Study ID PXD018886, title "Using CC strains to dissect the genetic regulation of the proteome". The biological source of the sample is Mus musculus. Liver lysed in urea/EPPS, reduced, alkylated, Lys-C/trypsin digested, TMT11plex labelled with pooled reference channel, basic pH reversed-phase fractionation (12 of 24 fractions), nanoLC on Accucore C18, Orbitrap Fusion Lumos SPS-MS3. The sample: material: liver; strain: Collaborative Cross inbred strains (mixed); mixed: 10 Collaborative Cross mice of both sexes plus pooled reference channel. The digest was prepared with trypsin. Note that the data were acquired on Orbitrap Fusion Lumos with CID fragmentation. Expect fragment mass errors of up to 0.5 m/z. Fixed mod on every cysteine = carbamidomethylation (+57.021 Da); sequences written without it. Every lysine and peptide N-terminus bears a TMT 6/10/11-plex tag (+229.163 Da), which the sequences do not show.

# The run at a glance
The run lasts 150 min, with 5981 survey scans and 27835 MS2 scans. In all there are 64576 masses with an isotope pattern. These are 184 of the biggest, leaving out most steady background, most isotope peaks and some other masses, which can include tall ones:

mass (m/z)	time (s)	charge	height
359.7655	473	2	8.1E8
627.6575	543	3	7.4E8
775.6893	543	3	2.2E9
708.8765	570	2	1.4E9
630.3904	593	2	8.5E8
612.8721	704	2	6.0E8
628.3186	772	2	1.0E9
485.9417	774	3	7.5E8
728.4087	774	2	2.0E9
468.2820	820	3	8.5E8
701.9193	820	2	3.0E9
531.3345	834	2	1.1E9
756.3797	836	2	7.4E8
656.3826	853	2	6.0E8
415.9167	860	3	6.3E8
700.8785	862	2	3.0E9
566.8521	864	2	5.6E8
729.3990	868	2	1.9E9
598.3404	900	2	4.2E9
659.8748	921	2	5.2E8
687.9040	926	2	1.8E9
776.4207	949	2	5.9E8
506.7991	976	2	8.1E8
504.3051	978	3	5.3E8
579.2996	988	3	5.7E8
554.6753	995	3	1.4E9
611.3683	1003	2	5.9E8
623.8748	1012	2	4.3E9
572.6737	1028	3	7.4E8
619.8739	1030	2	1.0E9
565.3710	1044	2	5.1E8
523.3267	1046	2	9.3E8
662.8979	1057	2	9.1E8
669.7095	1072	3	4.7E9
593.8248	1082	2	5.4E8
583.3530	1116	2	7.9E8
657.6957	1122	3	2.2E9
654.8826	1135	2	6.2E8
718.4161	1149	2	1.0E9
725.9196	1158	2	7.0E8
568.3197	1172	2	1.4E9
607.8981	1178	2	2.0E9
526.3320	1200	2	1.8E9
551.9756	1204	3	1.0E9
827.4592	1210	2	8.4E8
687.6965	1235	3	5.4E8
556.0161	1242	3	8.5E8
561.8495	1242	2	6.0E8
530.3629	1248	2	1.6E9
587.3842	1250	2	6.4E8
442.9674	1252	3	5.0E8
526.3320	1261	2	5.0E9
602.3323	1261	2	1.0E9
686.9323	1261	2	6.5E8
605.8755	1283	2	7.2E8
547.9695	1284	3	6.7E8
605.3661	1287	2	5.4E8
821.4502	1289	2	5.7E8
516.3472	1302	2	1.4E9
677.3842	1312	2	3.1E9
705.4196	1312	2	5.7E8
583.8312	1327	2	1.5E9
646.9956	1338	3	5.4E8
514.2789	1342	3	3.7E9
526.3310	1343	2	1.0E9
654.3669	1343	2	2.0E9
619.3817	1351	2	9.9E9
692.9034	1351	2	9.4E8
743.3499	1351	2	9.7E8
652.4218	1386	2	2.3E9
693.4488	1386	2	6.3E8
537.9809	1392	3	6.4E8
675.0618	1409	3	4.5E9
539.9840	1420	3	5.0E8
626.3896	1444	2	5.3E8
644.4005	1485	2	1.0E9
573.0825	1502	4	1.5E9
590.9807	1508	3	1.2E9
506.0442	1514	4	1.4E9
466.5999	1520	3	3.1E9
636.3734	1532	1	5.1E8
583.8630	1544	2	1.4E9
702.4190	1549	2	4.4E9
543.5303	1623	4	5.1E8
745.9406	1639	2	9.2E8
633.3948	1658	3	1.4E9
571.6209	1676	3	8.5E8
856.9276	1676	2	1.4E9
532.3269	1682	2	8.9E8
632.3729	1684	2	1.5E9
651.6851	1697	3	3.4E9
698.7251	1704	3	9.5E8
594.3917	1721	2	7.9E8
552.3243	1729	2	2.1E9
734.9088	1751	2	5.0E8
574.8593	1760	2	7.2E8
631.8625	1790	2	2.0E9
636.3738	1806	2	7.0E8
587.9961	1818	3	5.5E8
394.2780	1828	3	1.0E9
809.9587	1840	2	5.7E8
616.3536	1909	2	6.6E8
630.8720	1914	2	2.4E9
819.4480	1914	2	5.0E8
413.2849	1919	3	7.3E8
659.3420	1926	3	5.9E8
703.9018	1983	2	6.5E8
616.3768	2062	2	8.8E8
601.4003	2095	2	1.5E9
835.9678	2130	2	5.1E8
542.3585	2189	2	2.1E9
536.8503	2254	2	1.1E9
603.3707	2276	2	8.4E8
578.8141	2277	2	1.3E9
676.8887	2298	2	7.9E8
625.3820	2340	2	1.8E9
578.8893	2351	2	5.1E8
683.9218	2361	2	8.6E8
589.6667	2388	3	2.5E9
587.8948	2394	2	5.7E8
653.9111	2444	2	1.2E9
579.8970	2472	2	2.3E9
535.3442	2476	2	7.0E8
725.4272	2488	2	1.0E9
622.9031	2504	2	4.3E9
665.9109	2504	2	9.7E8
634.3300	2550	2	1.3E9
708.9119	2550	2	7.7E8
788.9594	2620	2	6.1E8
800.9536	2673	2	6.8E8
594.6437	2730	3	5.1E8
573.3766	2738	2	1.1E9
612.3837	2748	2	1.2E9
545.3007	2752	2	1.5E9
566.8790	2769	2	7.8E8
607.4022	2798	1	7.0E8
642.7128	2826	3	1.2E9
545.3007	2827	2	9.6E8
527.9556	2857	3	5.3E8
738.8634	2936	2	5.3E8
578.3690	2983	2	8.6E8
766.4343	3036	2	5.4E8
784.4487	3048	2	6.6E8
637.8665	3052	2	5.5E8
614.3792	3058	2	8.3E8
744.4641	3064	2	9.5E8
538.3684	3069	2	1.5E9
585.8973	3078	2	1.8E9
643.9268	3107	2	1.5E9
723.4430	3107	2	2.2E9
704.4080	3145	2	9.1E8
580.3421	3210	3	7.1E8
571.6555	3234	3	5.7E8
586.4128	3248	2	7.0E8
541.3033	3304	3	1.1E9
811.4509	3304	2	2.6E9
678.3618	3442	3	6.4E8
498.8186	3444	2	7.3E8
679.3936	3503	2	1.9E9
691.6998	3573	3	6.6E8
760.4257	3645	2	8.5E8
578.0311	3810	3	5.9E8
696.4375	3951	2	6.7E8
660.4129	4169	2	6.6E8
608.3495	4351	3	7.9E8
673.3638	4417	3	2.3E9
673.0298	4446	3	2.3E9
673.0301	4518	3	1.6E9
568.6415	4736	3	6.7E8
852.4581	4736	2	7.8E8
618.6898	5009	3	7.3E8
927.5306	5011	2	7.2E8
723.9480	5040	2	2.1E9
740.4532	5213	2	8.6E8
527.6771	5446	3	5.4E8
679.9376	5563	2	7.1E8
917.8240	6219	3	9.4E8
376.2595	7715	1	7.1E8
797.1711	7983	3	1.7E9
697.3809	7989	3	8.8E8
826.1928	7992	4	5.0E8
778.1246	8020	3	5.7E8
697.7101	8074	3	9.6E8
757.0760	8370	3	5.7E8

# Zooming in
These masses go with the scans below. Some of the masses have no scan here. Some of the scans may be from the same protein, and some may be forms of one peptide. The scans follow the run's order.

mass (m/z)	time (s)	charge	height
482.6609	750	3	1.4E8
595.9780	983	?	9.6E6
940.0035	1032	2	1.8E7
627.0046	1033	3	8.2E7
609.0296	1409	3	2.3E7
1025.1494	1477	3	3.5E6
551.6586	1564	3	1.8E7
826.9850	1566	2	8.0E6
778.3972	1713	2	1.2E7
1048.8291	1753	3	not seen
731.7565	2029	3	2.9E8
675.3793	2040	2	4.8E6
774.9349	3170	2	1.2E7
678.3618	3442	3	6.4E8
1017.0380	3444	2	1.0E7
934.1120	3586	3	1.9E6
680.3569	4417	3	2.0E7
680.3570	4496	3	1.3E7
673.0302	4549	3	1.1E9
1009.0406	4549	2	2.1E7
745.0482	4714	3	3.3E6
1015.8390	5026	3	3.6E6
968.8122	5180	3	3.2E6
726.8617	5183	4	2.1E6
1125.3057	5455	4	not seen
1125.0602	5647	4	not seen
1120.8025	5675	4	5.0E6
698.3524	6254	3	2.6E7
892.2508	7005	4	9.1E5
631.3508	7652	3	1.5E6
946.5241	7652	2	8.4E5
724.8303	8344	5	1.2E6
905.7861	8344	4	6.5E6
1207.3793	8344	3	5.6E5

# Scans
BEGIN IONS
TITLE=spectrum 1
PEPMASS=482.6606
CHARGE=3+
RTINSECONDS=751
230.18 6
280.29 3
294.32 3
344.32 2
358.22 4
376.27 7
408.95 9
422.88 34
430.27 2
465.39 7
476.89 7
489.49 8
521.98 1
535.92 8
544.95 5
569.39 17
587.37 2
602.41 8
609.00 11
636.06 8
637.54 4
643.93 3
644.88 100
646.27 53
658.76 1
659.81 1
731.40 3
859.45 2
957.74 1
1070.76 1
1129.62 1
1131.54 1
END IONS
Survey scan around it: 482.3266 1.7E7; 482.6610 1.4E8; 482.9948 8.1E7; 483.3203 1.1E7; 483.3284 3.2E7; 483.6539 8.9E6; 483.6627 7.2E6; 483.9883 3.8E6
Fragment matches:
- y1, 376.27
- y2, 489.49
- y3, 602.41
- y4, 731.40
- y6, 859.45
- y6++, 430.27
- b1, 587.37
- b1++, 294.32
- b4++, 422.88
- b6, 1070.76
- b6++, 535.92
- prec-H2O+++, 476.89
Shortlist: {"KGAQ(+0.98)IIK": "likely, 80%", "KAGLLEK": "unlikely, 10%", "KAVEALK": "unlikely, 10%"}

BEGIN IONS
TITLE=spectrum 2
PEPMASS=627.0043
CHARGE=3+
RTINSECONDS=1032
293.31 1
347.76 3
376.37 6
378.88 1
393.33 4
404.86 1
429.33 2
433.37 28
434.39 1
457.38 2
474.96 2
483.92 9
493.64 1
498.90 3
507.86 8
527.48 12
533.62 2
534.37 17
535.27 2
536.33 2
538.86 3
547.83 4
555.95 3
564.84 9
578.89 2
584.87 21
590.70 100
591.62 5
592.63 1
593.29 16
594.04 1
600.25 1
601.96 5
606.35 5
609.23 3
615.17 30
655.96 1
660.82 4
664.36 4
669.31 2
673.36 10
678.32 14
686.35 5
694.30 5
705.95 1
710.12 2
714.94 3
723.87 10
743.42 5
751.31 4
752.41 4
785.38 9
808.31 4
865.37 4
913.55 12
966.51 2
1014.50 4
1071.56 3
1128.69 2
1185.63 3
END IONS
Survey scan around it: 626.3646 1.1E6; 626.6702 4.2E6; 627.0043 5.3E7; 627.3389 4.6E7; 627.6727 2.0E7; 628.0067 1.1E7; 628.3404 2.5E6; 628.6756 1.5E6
Fragment matches:
- y3, 534.37
- y4, 694.30
- y4++, 347.76
- y5, 751.31
- y6, 808.31
- y7, 865.37
- y8, 966.51
- y8++, 483.92
- y9++, 547.83
- b4, 686.35
- b5, 785.38
- b6, 913.55
- b7, 1014.50
- b7++, 507.86
- b8, 1071.56
- b8++, 536.33
- b9, 1128.69
- b9++, 564.84
- b10, 1185.63
- b10++, 593.29
- b11++, 673.36
- b12++, 723.87
- b7-H2O++, 498.90
- b8-H2O++, 527.48
- b9-H2O++, 555.95
- b11-H2O++, 664.36
- b12-H2O++, 714.94
- b13-H2O++, 743.42
- y2 or y7++, 433.37
- y3 isotope, 535.27
Shortlist: {"LVDEVQTGGGCTGK": "confident, 99%"}

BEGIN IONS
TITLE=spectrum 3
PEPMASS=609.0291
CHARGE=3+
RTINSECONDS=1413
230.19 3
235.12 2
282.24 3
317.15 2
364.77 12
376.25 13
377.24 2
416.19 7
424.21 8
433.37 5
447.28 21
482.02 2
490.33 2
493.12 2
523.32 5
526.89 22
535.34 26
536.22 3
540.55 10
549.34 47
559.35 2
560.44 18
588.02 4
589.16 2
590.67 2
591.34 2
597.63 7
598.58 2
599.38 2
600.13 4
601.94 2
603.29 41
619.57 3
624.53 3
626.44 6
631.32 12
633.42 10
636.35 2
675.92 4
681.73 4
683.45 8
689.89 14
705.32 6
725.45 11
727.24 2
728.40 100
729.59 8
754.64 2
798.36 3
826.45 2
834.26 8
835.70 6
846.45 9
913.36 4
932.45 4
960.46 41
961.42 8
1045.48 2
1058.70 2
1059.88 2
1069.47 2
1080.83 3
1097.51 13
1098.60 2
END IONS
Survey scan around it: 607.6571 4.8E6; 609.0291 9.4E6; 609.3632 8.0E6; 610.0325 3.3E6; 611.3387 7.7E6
Fragment matches:
- y1, 376.25
- y2, 447.28
- y3, 560.44
- y4, 631.32
- y5, 728.40
- y5++, 364.77
- y6++, 433.37
- y7++, 490.33
- y11++, 705.32
- b1, 317.15
- b2, 416.19
- b4, 626.44
- b5, 683.45
- b6, 846.45
- b7, 960.46
- b8, 1097.51
- b8++, 549.34
- b10++, 633.42
- b11++, 689.89
- b12++, 725.45
- b6++ or y6-H2O++, 424.21
- prec-H2O+++, 603.29
- y1 isotope, 377.24
- y5 isotope, 729.59
- b7 isotope, 961.42
- b8 isotope, 1098.60
Shortlist: {"SVPIGYNHPALAK": "confident, 99%"}

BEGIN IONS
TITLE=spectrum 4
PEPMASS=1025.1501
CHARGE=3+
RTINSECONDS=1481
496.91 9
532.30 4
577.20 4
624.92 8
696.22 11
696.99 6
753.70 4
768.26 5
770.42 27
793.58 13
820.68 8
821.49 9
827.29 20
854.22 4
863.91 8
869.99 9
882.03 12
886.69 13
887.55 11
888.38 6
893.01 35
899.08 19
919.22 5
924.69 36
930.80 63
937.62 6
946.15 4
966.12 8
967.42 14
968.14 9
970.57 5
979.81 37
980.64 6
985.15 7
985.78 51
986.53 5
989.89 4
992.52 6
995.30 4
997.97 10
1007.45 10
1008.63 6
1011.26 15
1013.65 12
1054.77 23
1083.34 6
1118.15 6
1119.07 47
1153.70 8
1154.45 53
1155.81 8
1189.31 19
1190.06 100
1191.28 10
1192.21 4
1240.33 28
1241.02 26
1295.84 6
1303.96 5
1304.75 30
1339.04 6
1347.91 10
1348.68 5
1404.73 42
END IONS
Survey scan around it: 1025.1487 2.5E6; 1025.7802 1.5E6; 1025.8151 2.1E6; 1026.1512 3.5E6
Fragment matches:
- y6, 696.22
- b7, 992.52
- b7++, 496.91
- b12++, 770.42
- b16++, 967.42
- b17++, 1011.26
- b18++, 1054.77
- b21++, 1154.45
- b23++, 1240.33
- b25++, 1347.91
- y8-NH3, 821.49
Shortlist: {"AM(+15.99)ANCQAAQGQYVHTGSSGAAATQSLFT": "confident, 99%"}

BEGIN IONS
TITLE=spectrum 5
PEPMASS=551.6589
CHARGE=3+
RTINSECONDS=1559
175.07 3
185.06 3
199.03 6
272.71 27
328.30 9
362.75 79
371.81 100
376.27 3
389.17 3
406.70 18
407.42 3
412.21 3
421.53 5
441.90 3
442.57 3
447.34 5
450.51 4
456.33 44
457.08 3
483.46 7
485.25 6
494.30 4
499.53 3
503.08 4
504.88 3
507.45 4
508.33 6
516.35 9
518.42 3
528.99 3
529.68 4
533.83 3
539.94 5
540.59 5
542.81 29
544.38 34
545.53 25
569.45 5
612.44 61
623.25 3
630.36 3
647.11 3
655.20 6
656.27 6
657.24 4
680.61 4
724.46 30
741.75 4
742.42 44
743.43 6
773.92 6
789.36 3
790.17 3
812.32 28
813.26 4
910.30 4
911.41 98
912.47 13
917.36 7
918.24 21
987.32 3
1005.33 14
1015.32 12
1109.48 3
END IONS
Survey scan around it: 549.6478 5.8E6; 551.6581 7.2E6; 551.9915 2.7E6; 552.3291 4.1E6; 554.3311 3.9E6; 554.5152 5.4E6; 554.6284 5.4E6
Fragment matches:
- y1, 376.27
- y3, 544.38
- y3++, 272.71
- y5, 742.42
- y5++, 371.81
- y8++, 542.81
- b3, 569.45
- b5, 812.32
- b5++, 406.70
- b6, 911.41
- b6++, 456.33
- b7++, 504.88
- b8, 1109.48
- y5-H2O, 724.46
- y5-H2O++, 362.75
- y5 isotope, 743.43
- b5 isotope, 813.26
- b6 isotope, 912.47
Shortlist: {"IPENEVPTPAK": "confident, 99%"}

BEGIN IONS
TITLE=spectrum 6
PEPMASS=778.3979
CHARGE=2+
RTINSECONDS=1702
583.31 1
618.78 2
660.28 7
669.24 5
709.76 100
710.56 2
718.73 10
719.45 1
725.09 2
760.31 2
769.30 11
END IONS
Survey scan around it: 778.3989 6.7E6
Fragment matches:
- prec-H2O++, 769.30
Shortlist: {"YTPEQVAM(+15.99)ATVT": "possible, 60%", "something unlisted": "possible, 40%"}

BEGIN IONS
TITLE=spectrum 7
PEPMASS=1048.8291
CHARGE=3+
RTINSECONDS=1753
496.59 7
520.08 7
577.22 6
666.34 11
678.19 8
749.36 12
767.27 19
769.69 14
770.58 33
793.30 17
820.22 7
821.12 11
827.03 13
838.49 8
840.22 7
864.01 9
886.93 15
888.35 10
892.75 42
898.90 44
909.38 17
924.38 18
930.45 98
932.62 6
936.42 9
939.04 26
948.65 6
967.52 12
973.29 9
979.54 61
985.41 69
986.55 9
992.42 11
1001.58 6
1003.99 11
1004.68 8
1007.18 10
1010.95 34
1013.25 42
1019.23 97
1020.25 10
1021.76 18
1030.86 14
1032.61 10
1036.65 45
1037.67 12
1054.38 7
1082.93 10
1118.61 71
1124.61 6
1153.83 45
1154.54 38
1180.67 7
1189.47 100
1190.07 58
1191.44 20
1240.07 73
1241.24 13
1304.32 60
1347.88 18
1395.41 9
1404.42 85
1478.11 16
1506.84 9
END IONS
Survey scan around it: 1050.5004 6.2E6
Compared with scan 4, this peptide measures about 71.04 Da heavier. Recurring here: that scan's b7, b7++, b16++, b17++, b18++, b23++ and b25++. Moved by the same mass: that scan's y6 to 767.27 (y7 here).
Fragment matches:
- y6, 666.34
- y7, 767.27
- y8, 838.49
- y9, 909.38
- y12, 1124.61
- y16, 1506.84
- b5, 793.30
- b7, 992.42
- b7++, 496.59
- b9, 1191.44
- b14++, 888.35
- b15++, 939.04
- b16++, 967.52
- b17++, 1010.95
- b18++, 1054.38
- b19++, 1082.93
- b20++, 1118.61
- b21++, 1153.83
- b22++, 1189.47
- b23++, 1240.07
- b24++, 1304.32
- b25++, 1347.88
- b26++, 1404.42
- b27++, 1478.11
- y5-H2O, 520.08
- y7-H2O, 749.36
- y21-H2O++, 1032.61
- b22-H2O++, 1180.67
Shortlist: {"AM(+15.99)ANCQAAQGQYVHTGSSGAAATQSLFTA": "confident, 99%"}

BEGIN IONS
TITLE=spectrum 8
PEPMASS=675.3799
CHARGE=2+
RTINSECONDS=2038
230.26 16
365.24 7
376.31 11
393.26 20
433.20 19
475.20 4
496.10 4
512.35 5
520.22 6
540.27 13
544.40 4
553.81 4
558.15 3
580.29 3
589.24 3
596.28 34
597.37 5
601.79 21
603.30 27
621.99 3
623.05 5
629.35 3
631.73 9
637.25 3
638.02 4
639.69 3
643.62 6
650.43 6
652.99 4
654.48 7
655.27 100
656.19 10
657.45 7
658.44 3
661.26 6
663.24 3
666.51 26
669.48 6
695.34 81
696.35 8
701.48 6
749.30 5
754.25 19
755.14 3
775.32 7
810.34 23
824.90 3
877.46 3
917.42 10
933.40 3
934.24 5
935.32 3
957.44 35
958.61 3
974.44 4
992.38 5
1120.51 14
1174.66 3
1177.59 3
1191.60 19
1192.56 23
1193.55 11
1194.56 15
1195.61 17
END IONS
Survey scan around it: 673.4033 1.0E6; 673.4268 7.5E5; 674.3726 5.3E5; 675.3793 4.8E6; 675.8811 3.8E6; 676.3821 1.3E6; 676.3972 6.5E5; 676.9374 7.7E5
Fragment matches:
- y1, 376.31
- y2, 433.20
- y3, 596.28
- y4, 695.34
- y5, 810.34
- y6, 957.44
- b1, 393.26
- b2, 540.27
- b3, 655.27
- b4, 754.25
- b5, 917.42
- b6, 974.44
- b3-H2O, 637.25
- a1, 365.24
- a2, 512.35
- prec-H2O++, 666.51
- y3 isotope, 597.37
- b3 isotope, 656.19
- y4 isotope, 696.35
- b4 isotope, 755.14
- y6 isotope, 958.61
Shortlist: {"YFDVYGK": "confident, 99%"}

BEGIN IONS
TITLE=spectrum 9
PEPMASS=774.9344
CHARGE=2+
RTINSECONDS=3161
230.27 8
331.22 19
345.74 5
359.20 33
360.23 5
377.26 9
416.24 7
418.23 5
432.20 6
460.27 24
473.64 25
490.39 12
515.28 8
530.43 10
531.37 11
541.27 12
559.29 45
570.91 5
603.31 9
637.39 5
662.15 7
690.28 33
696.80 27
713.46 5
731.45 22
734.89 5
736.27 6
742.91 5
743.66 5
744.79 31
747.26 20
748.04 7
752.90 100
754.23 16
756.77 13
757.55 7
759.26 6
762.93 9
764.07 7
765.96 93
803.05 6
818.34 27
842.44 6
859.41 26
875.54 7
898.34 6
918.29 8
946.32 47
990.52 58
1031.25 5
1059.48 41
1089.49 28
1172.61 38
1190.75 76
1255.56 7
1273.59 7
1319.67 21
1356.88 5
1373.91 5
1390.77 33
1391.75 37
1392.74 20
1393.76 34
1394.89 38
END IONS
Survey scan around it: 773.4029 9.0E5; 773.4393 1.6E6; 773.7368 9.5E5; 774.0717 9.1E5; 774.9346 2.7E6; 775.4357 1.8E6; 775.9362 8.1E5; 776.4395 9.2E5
Fragment matches:
- y3, 377.26
- y4, 490.39
- y5, 603.31
- y6, 731.45
- y7, 859.41
- y8, 990.52
- y9, 1089.49
- y10, 1190.75
- b1, 359.20
- b2, 460.27
- b3, 559.29
- b4, 690.28
- b5, 818.34
- b6, 946.32
- b7, 1059.48
- b8, 1172.61
- b9, 1273.59
- y6-H2O, 713.46
- y7-NH3, 842.44
- b3-H2O, 541.27
- b9-H2O, 1255.56
- b10-H2O, 1356.88
- a1, 331.22
- a2, 432.20
- a3, 531.37
- prec-H2O++, 765.96
Shortlist: {"ETVMQQLLTTR": "confident, 99%"}

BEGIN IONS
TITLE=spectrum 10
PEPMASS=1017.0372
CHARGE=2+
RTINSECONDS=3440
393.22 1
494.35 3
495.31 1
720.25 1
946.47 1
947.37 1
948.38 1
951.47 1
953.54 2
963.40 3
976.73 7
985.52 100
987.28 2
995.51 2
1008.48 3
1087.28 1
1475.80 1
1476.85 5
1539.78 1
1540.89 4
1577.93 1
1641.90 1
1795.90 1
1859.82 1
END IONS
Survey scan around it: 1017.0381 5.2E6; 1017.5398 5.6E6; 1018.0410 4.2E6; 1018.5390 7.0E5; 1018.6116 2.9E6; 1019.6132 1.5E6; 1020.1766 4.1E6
Fragment matches:
- b1, 393.22
- b2, 494.35
- b2 isotope, 495.31
Shortlist: {"YTPEQVAM(+15.99)ATVTALHR": "probable, 90%"}

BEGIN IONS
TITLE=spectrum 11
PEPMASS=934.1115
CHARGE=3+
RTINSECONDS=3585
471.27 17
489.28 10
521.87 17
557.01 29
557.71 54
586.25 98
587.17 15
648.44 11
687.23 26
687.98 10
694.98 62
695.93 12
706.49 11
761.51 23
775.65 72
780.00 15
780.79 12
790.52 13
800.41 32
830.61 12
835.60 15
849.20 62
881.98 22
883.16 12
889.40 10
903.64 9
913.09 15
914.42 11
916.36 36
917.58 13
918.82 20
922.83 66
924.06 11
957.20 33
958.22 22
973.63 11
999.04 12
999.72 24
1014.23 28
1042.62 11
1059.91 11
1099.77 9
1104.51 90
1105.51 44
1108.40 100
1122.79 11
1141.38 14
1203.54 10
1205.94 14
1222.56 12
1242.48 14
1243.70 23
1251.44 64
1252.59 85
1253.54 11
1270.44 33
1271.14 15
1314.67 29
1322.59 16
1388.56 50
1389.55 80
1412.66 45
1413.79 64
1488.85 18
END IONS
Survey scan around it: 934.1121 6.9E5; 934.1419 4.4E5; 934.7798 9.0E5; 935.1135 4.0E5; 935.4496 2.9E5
Fragment matches:
- y7, 957.20
- y8, 1104.51
- y9, 1251.44
- y10, 1388.56
- y10++, 694.98
- y12++, 780.00
- y18++, 1108.40
- b2, 471.27
- b3, 586.25
- b4, 687.23
- b5, 800.41
- b7, 1042.62
- b9, 1242.48
- b11, 1412.66
- b12++, 775.65
- b13++, 849.20
- b14++, 922.83
- b16++, 1059.91
- b19++, 1270.44
- b10-H2O++, 648.44
- b3 isotope, 587.17
- y7 isotope, 958.22
- y8 isotope, 1105.51
Shortlist: {"QLN(+0.98)TIQNAEAVHFFCNYEESR": "probable, 90%", "Q(+0.98)LNTIQNAEAVHFFCNYEESR": "unlikely, 5%"}

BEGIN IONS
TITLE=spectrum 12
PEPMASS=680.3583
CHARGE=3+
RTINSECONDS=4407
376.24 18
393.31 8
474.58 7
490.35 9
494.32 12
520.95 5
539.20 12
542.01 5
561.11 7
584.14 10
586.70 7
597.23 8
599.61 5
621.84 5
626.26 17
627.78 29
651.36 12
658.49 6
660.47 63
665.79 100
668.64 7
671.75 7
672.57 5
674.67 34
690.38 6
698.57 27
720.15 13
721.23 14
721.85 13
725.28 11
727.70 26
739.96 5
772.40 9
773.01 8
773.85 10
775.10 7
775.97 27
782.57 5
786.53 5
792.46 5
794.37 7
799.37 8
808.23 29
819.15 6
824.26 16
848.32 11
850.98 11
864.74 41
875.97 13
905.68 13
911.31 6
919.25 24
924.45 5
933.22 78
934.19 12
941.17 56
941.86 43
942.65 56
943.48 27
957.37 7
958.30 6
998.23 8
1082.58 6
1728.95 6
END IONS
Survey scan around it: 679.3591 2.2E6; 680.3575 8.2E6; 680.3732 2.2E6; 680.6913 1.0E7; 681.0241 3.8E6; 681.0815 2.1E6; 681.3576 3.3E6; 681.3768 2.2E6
Fragment matches: none
Shortlist: unidentified

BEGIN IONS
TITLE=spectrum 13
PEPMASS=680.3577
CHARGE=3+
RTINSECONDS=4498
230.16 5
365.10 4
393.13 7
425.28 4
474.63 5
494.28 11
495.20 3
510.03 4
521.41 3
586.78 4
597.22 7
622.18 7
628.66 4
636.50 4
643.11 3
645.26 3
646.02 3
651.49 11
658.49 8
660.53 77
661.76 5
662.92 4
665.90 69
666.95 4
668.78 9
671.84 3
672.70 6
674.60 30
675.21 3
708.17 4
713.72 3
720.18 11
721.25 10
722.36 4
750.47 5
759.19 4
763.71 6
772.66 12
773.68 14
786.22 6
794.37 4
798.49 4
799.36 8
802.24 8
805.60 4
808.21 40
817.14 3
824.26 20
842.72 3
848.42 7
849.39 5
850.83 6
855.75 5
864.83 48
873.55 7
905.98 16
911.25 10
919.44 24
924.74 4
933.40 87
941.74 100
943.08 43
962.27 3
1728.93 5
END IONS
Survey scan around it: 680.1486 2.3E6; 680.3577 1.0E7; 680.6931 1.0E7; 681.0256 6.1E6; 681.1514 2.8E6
Fragment matches: none
Shortlist: unknown

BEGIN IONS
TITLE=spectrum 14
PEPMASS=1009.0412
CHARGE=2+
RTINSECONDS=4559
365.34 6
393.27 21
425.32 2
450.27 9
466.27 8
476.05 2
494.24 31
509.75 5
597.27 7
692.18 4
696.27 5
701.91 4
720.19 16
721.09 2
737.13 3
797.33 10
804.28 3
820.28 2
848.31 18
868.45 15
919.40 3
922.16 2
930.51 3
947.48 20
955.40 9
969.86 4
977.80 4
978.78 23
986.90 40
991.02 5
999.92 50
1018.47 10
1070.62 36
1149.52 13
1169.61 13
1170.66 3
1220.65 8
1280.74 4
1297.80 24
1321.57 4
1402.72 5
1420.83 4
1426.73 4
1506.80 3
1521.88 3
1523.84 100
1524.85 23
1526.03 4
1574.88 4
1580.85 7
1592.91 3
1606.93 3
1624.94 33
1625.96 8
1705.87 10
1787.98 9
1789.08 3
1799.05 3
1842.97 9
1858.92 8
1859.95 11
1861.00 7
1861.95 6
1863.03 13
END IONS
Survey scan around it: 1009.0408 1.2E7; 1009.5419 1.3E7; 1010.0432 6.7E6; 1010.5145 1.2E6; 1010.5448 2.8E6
Fragment matches:
- y3, 425.32
- y5, 597.27
- y6, 696.27
- y7, 797.33
- y8, 868.45
- y10, 1070.62
- y11, 1169.61
- y12, 1297.80
- y13, 1426.73
- y14, 1523.84
- y15, 1624.94
- b1, 393.27
- b2, 494.24
- b4, 720.19
- b5, 848.31
- b6, 947.48
- b7, 1018.47
- b8, 1149.52
- b9, 1220.65
- b10, 1321.57
- b11, 1420.83
- b12, 1521.88
- b13, 1592.91
- b14, 1705.87
- b15, 1842.97
- y12-NH3, 1280.74
- y14-NH3, 1506.80
- y15-H2O, 1606.93
- b2-H2O, 476.05
- b6-NH3, 930.51
- b11-H2O, 1402.72
- b13-H2O, 1574.88
- a1, 365.34
- a2, 466.27
- a5, 820.28
- a6, 919.40
- prec-H2O++, 999.92
- b4 isotope, 721.09
- y11 isotope, 1170.66
- y14 isotope, 1524.85
- y15 isotope, 1625.96
Shortlist: {"YTPEQVAMATVTALHR": "confident, 99%"}

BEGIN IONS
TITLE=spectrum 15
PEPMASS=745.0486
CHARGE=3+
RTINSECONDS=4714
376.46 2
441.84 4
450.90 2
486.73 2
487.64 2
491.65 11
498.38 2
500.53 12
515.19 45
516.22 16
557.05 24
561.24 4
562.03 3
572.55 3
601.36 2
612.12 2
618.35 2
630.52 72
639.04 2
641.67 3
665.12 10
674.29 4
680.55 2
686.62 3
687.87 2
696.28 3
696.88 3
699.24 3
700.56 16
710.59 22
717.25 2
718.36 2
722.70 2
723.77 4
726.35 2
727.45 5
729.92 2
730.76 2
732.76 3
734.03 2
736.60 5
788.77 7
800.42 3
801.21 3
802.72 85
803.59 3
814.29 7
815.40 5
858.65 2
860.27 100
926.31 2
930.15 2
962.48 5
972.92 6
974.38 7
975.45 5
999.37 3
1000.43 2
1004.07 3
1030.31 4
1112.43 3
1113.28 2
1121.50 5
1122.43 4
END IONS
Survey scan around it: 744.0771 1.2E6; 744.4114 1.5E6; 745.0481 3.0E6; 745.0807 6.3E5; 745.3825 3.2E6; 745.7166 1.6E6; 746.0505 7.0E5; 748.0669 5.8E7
Fragment matches:
- y4, 515.19
- y7, 814.29
- y8, 974.38
- y9, 1121.50
- y9++, 561.24
- b4, 726.35
- b7++, 500.53
- b8++, 557.05
- b9++, 630.52
- b10++, 710.59
- b12++, 802.72
- b13++, 860.27
- y4 isotope, 516.22
- y8 isotope, 975.45
- y9 isotope, 1122.43
Shortlist: {"HYPVSSVIFCALDPQDR": "confident, 99%"}

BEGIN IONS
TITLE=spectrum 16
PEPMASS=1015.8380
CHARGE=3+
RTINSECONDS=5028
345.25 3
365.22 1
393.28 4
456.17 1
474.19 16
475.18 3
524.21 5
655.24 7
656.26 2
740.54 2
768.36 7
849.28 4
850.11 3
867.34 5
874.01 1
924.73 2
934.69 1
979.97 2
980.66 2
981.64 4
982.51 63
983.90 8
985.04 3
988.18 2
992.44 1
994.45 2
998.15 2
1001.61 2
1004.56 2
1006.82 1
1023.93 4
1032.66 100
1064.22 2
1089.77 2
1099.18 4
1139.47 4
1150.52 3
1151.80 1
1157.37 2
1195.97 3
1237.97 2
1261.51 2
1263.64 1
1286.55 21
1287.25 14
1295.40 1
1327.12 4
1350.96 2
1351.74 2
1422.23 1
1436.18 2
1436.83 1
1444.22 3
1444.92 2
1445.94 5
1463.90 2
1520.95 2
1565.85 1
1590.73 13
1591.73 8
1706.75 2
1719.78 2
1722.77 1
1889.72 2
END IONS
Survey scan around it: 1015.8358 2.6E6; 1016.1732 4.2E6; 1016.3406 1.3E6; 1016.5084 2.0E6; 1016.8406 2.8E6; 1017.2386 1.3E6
Fragment matches:
- y3, 345.25
- y4, 474.19
- y7, 849.28
- y19++, 983.90
- y20++, 1032.66
- y22++, 1139.47
- y23++, 1195.97
- y25++, 1327.12
- b1, 393.28
- b2, 524.21
- b3, 655.24
- b4, 768.36
- b6, 982.51
- b19++, 1099.18
- b22++, 1286.55
- b23++, 1350.96
- b25++, 1436.18
- y15-H2O, 1590.73
- y4 isotope, 475.18
- b3 isotope, 656.26
Shortlist: {"YMMIVDPAISSAGPAGSYRPYDEGLR": "confident, 99%"}

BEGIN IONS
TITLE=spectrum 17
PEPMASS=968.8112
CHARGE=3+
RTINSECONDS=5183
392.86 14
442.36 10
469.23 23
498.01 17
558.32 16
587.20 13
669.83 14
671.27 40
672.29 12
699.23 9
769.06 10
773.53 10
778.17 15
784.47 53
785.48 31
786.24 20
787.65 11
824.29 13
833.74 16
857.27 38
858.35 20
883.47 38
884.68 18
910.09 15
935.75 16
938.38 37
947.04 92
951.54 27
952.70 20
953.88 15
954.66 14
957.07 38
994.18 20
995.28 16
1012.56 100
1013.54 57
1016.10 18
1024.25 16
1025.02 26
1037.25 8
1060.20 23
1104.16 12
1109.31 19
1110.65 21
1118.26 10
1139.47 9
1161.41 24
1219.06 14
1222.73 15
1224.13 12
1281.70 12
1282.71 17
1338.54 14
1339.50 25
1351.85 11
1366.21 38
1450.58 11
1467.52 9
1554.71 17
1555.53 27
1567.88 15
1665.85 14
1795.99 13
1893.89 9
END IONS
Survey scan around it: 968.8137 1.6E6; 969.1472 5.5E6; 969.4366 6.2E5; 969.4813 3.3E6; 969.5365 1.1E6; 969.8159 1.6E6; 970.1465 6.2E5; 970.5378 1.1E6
Fragment matches:
- y3, 469.23
- y5, 699.23
- y7, 857.27
- y8, 994.18
- y9, 1109.31
- y12, 1338.54
- y12++, 669.83
- y13, 1467.52
- y14, 1554.71
- y14++, 778.17
- y17++, 947.04
- b4, 558.32
- b5, 671.27
- b6, 784.47
- b7, 883.47
- b7++, 442.36
- b8, 1012.56
- b10, 1222.73
- b16, 1795.99
- b18++, 1025.02
- b19++, 1060.20
- b21++, 1161.41
- b22++, 1219.06
- b5 isotope, 672.29
- b6 isotope, 785.48
- y7 isotope, 858.35
- y8 isotope, 995.28
- b8 isotope, 1013.54
Shortlist: {"TVAGIIVEPIQSEGGDN(+0.98)HASDDFFR": "probable, 90%"}

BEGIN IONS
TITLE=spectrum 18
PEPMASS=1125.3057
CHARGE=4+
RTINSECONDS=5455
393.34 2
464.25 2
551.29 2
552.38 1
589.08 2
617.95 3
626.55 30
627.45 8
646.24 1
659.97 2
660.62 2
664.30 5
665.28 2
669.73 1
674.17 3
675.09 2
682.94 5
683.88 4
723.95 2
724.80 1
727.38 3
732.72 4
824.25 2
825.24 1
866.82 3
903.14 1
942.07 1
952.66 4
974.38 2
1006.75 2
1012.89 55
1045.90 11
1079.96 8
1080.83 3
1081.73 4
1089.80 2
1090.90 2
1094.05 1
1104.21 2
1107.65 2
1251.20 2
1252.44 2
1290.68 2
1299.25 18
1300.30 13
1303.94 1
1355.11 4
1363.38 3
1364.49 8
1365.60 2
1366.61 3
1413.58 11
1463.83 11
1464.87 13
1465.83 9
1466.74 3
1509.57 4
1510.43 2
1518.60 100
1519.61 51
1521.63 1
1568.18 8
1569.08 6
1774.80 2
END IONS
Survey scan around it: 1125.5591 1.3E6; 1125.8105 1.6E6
Fragment matches:
- y16++, 1079.96
- y20++, 1299.25
- y22++, 1413.58
- y24++, 1518.60
- y24+++, 1012.89
- y25++, 1568.18
- y25+++, 1045.90
- b4, 664.30
- b5, 824.25
- b6, 952.66
- b9++, 626.55
- b10, 1364.49
- b11, 1463.83
- b4 isotope, 665.28
- b5 isotope, 825.24
- b10 isotope, 1365.60
Shortlist: {"YASICQQNGLVPIVEPEVLPDGDHDLEHCQ(+0.98)YVSEK": "possible, 60%", "something unlisted": "possible, 40%"}

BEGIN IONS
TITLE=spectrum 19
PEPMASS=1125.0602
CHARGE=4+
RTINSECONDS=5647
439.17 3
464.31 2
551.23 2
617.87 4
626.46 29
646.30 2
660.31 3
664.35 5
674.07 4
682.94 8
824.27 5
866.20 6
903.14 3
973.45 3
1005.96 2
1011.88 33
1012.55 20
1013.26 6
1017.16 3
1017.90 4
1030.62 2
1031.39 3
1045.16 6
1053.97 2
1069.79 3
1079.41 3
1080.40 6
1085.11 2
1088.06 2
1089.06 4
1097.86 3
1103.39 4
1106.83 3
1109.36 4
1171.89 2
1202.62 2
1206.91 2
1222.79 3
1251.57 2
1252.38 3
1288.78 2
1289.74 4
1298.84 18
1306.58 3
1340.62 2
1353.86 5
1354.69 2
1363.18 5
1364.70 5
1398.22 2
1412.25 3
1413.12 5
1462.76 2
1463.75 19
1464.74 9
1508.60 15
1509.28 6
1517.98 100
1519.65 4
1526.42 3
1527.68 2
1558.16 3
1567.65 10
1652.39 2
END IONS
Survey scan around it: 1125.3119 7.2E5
Fragment matches:
- y20++, 1298.84
- y24++, 1517.98
- y24+++, 1011.88
- y25++, 1567.65
- y27++, 1652.39
- b2, 464.31
- b3, 551.23
- b4, 664.35
- b5, 824.27
- b7, 1080.40
- b9, 1251.57
- b9++, 626.46
- b10, 1364.70
- b10++, 682.94
- b11, 1463.75
- y24-H2O++, 1508.60
- b4-H2O, 646.30
- b11 isotope, 1464.74
Shortlist: {"YASICQQNGLVPIVEPEVLPDGDHDLEHCQYVSEK": "probable, 90%"}

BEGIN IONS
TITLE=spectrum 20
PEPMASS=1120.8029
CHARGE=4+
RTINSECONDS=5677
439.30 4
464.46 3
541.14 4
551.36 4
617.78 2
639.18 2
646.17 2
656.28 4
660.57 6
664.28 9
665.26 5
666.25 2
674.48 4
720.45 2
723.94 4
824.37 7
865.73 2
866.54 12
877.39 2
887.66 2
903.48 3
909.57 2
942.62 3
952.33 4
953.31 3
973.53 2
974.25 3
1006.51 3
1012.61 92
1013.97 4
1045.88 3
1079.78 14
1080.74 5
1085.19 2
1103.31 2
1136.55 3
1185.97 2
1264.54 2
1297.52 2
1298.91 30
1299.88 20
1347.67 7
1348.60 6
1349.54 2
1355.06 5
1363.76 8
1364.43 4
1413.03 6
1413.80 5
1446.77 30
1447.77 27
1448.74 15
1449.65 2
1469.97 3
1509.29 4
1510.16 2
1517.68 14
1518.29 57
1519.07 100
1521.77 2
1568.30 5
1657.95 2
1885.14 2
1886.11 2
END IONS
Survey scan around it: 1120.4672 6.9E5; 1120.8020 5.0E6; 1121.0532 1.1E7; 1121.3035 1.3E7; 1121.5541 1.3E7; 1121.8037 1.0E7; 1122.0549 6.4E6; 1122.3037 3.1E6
Compared with scan 19, the neutral mass is about 17.03 Da lighter. Shared peaks include that scan's b2, b3, b4, b5, y20++ and y24++. Moved by the same mass: scan 19's b10 to 1347.67, b11 to 1446.77.
Fragment matches:
- y10, 1521.77
- y14++, 973.53
- y16++, 1079.78
- y20++, 1298.91
- y20+++, 866.54
- y24++, 1517.68
- y24+++, 1012.61
- b2, 464.46
- b3, 551.36
- b4, 664.28
- b5, 824.37
- b6, 952.33
- b10, 1347.67
- b11, 1446.77
- b4 isotope, 665.26
- b10 isotope, 1348.60
- b11 isotope, 1447.77
Shortlist: {"YASICQQN(-17.03)GLVPIVEPEVLPDGDHDLEHCQYVSEK": "likely, 70%", "something unlisted": "unlikely, 30%"}

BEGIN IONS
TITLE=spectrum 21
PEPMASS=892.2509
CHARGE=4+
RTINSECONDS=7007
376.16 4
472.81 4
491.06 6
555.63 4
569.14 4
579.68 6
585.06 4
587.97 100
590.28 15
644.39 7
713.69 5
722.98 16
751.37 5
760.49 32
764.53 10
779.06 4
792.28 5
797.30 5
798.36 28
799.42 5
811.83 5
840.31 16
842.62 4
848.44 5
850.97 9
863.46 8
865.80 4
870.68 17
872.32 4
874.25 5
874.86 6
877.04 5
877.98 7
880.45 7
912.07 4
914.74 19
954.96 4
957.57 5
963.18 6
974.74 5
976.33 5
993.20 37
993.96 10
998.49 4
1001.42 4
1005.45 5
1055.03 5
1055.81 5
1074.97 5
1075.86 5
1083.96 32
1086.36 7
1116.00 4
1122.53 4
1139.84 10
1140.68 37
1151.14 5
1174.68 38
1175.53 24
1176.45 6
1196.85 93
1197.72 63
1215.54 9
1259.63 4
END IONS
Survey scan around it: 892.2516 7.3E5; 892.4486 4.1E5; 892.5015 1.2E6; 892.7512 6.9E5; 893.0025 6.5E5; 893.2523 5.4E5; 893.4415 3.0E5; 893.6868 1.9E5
Fragment matches:
- y1, 376.16
- y3, 590.28
- y8, 1174.68
- y8++, 587.97
- b14++, 914.74
- b15++, 963.18
- b18++, 1083.96
- b19++, 1139.84
- b20++, 1196.85
- y8 isotope, 1175.53
Shortlist: {"LVQQPQNASTFIN(+0.98)RPALGILPPENFVDK": "unlikely, 25%", "LVQQPQN(+0.98)ASTFINRPALGILPPENFVDK": "unlikely, 20%", "LVQQPQNASTFINR(+0.98)PALGILPPENFVDK": "unlikely, 10%", "LVQQ(+0.98)PQNASTFINRPALGILPPENFVDK": "unlikely, 10%", "something unlisted": "unlikely, 35%"}

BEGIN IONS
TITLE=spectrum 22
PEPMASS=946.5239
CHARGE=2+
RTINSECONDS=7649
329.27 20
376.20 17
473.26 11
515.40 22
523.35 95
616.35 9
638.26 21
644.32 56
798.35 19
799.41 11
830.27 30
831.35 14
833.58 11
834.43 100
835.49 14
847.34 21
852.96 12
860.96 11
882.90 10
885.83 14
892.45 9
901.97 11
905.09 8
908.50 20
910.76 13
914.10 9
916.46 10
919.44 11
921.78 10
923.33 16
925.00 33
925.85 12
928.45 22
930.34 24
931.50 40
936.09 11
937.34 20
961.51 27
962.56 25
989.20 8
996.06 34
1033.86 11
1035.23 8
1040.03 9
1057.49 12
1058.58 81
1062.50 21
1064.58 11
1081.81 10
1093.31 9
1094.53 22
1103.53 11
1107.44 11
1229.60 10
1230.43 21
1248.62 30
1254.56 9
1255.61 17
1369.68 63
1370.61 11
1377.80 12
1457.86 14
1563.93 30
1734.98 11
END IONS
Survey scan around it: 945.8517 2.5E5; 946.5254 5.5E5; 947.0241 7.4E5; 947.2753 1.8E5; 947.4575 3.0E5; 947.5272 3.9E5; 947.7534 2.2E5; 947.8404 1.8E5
Fragment matches:
- y1, 376.20
- y2, 523.35
- y3, 638.26
- y5, 834.43
- y7, 1062.50
- y8, 1248.62
- y9, 1377.80
- y10, 1563.93
- b1, 329.27
- b2, 515.40
- b3, 644.32
- b4, 830.27
- b6, 1058.58
- b8, 1254.56
- b9, 1369.68
- a3, 616.35
- prec-H2O++, 937.34
- b4 isotope, 831.35
- y5 isotope, 835.49
- b9 isotope, 1370.61
Shortlist: {"VWEWDIPVDFK": "confident, 99%"}

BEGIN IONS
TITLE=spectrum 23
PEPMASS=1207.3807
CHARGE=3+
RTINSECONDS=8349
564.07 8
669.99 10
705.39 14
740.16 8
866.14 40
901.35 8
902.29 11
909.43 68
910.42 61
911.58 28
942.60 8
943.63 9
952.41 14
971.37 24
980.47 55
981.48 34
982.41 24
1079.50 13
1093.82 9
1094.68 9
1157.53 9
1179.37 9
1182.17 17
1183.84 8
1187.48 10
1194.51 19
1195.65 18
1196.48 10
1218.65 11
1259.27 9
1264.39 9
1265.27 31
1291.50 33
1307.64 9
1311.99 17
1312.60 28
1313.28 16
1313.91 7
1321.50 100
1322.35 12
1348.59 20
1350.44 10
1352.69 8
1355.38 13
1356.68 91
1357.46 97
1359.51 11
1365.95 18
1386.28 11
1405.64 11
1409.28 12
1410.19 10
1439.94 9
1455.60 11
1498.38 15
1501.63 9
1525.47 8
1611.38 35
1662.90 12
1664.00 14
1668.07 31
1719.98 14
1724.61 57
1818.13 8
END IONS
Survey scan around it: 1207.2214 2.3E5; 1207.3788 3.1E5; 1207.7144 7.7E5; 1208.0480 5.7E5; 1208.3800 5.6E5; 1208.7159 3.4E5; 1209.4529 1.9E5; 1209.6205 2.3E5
Fragment matches:
- y8, 909.43
- y9, 980.47
- y10, 1093.82
- y11, 1194.51
- y12, 1307.64
- b18++, 1157.53
- b20++, 1264.39
- b22++, 1356.68
- y11 isotope, 1195.65
Shortlist: {"KPEIAQVIASYAATGPEQLTLAPGQLILIR": "probable, 90%"}

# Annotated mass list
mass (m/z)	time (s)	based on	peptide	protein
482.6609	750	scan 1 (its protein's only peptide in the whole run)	KGAQ(+0.98)IIK (uncertain)	Mrpl22, if the peptide is right (rests on one peptide)
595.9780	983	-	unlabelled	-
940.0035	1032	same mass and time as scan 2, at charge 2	LVDEVQTGGGCTGK	Abat
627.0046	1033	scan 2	LVDEVQTGGGCTGK	Abat
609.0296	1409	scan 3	SVPIGYNHPALAK	Abat
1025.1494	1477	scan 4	AM(+15.99)ANCQAAQGQYVHTGSSGAAATQSLFT	Aldob
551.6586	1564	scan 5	IPENEVPTPAK	Itsn1
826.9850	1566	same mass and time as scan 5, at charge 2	IPENEVPTPAK	Itsn1
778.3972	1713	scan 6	YTPEQVAM(+15.99)ATVT (uncertain)	Aldob, if the peptide is right
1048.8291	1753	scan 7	AM(+15.99)ANCQAAQGQYVHTGSSGAAATQSLFTA	Aldob
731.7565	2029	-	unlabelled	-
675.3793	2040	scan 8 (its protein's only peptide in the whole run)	YFDVYGK	Glce (rests on one peptide)
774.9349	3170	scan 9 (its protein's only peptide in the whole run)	ETVMQQLLTTR	Plvap (rests on one peptide)
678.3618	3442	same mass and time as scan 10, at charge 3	YTPEQVAM(+15.99)ATVTALHR	Aldob
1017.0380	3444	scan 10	YTPEQVAM(+15.99)ATVTALHR	Aldob
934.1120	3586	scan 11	QLN(+0.98)TIQNAEAVHFFCNYEESR (site uncertain)	Abat
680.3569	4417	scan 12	unlabelled	-
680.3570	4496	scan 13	unlabelled	-
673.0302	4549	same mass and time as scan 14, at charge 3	YTPEQVAMATVTALHR	Aldob
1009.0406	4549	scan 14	YTPEQVAMATVTALHR	Aldob
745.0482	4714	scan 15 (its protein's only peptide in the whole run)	HYPVSSVIFCALDPQDR	Tns3 (rests on one peptide)
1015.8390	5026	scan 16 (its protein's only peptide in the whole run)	YMMIVDPAISSAGPAGSYRPYDEGLR	Gaa (rests on one peptide)
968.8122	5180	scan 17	TVAGIIVEPIQSEGGDN(+0.98)HASDDFFR	Abat
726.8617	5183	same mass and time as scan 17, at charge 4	TVAGIIVEPIQSEGGDN(+0.98)HASDDFFR	Abat
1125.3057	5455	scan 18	YASICQQNGLVPIVEPEVLPDGDHDLEHCQ(+0.98)YVSEK (uncertain)	Aldob, if the peptide is right
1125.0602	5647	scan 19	YASICQQNGLVPIVEPEVLPDGDHDLEHCQYVSEK	Aldob
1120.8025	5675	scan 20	YASICQQN(-17.03)GLVPIVEPEVLPDGDHDLEHCQYVSEK (uncertain)	Aldob, if the peptide is right
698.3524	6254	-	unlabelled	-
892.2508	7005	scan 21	LVQQPQNASTFIN(+0.98)RPALGILPPENFVDK (only a guess)	Abat, if the peptide is right
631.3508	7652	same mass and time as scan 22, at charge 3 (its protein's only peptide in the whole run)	VWEWDIPVDFK	Cdc40 (rests on one peptide)
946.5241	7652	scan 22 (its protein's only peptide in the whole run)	VWEWDIPVDFK	Cdc40 (rests on one peptide)
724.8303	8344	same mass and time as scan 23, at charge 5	KPEIAQVIASYAATGPEQLTLAPGQLILIR	Itsn1
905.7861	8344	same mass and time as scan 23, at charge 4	KPEIAQVIASYAATGPEQLTLAPGQLILIR	Itsn1
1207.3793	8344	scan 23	KPEIAQVIASYAATGPEQLTLAPGQLILIR	Itsn1

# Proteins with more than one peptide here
- Scans 2, 3, 11 and 17: 4 peptides of 4-aminobutyrate aminotransferase, mitochondrial (Abat, P61922). These scans cover residues 61-81, 102-114, 286-310 and 324-337 of its 500 residues. Scan 21 may belong here too.
- Scans 4, 7, 10, 14 and 19: 4 peptides of Fructose-bisphosphate aldolase B (Aldob, Q91Y97). These scans cover residues 174-208, 244-259 and 332-360 of its 364 residues. Scans 6, 18 and 20 may belong here too.
- Scans 5 and 23: 2 peptides of Intersectin-1 (Itsn1, Q9Z0R4). These scans cover residues 797-807 and 1068-1097 of its 1714 residues.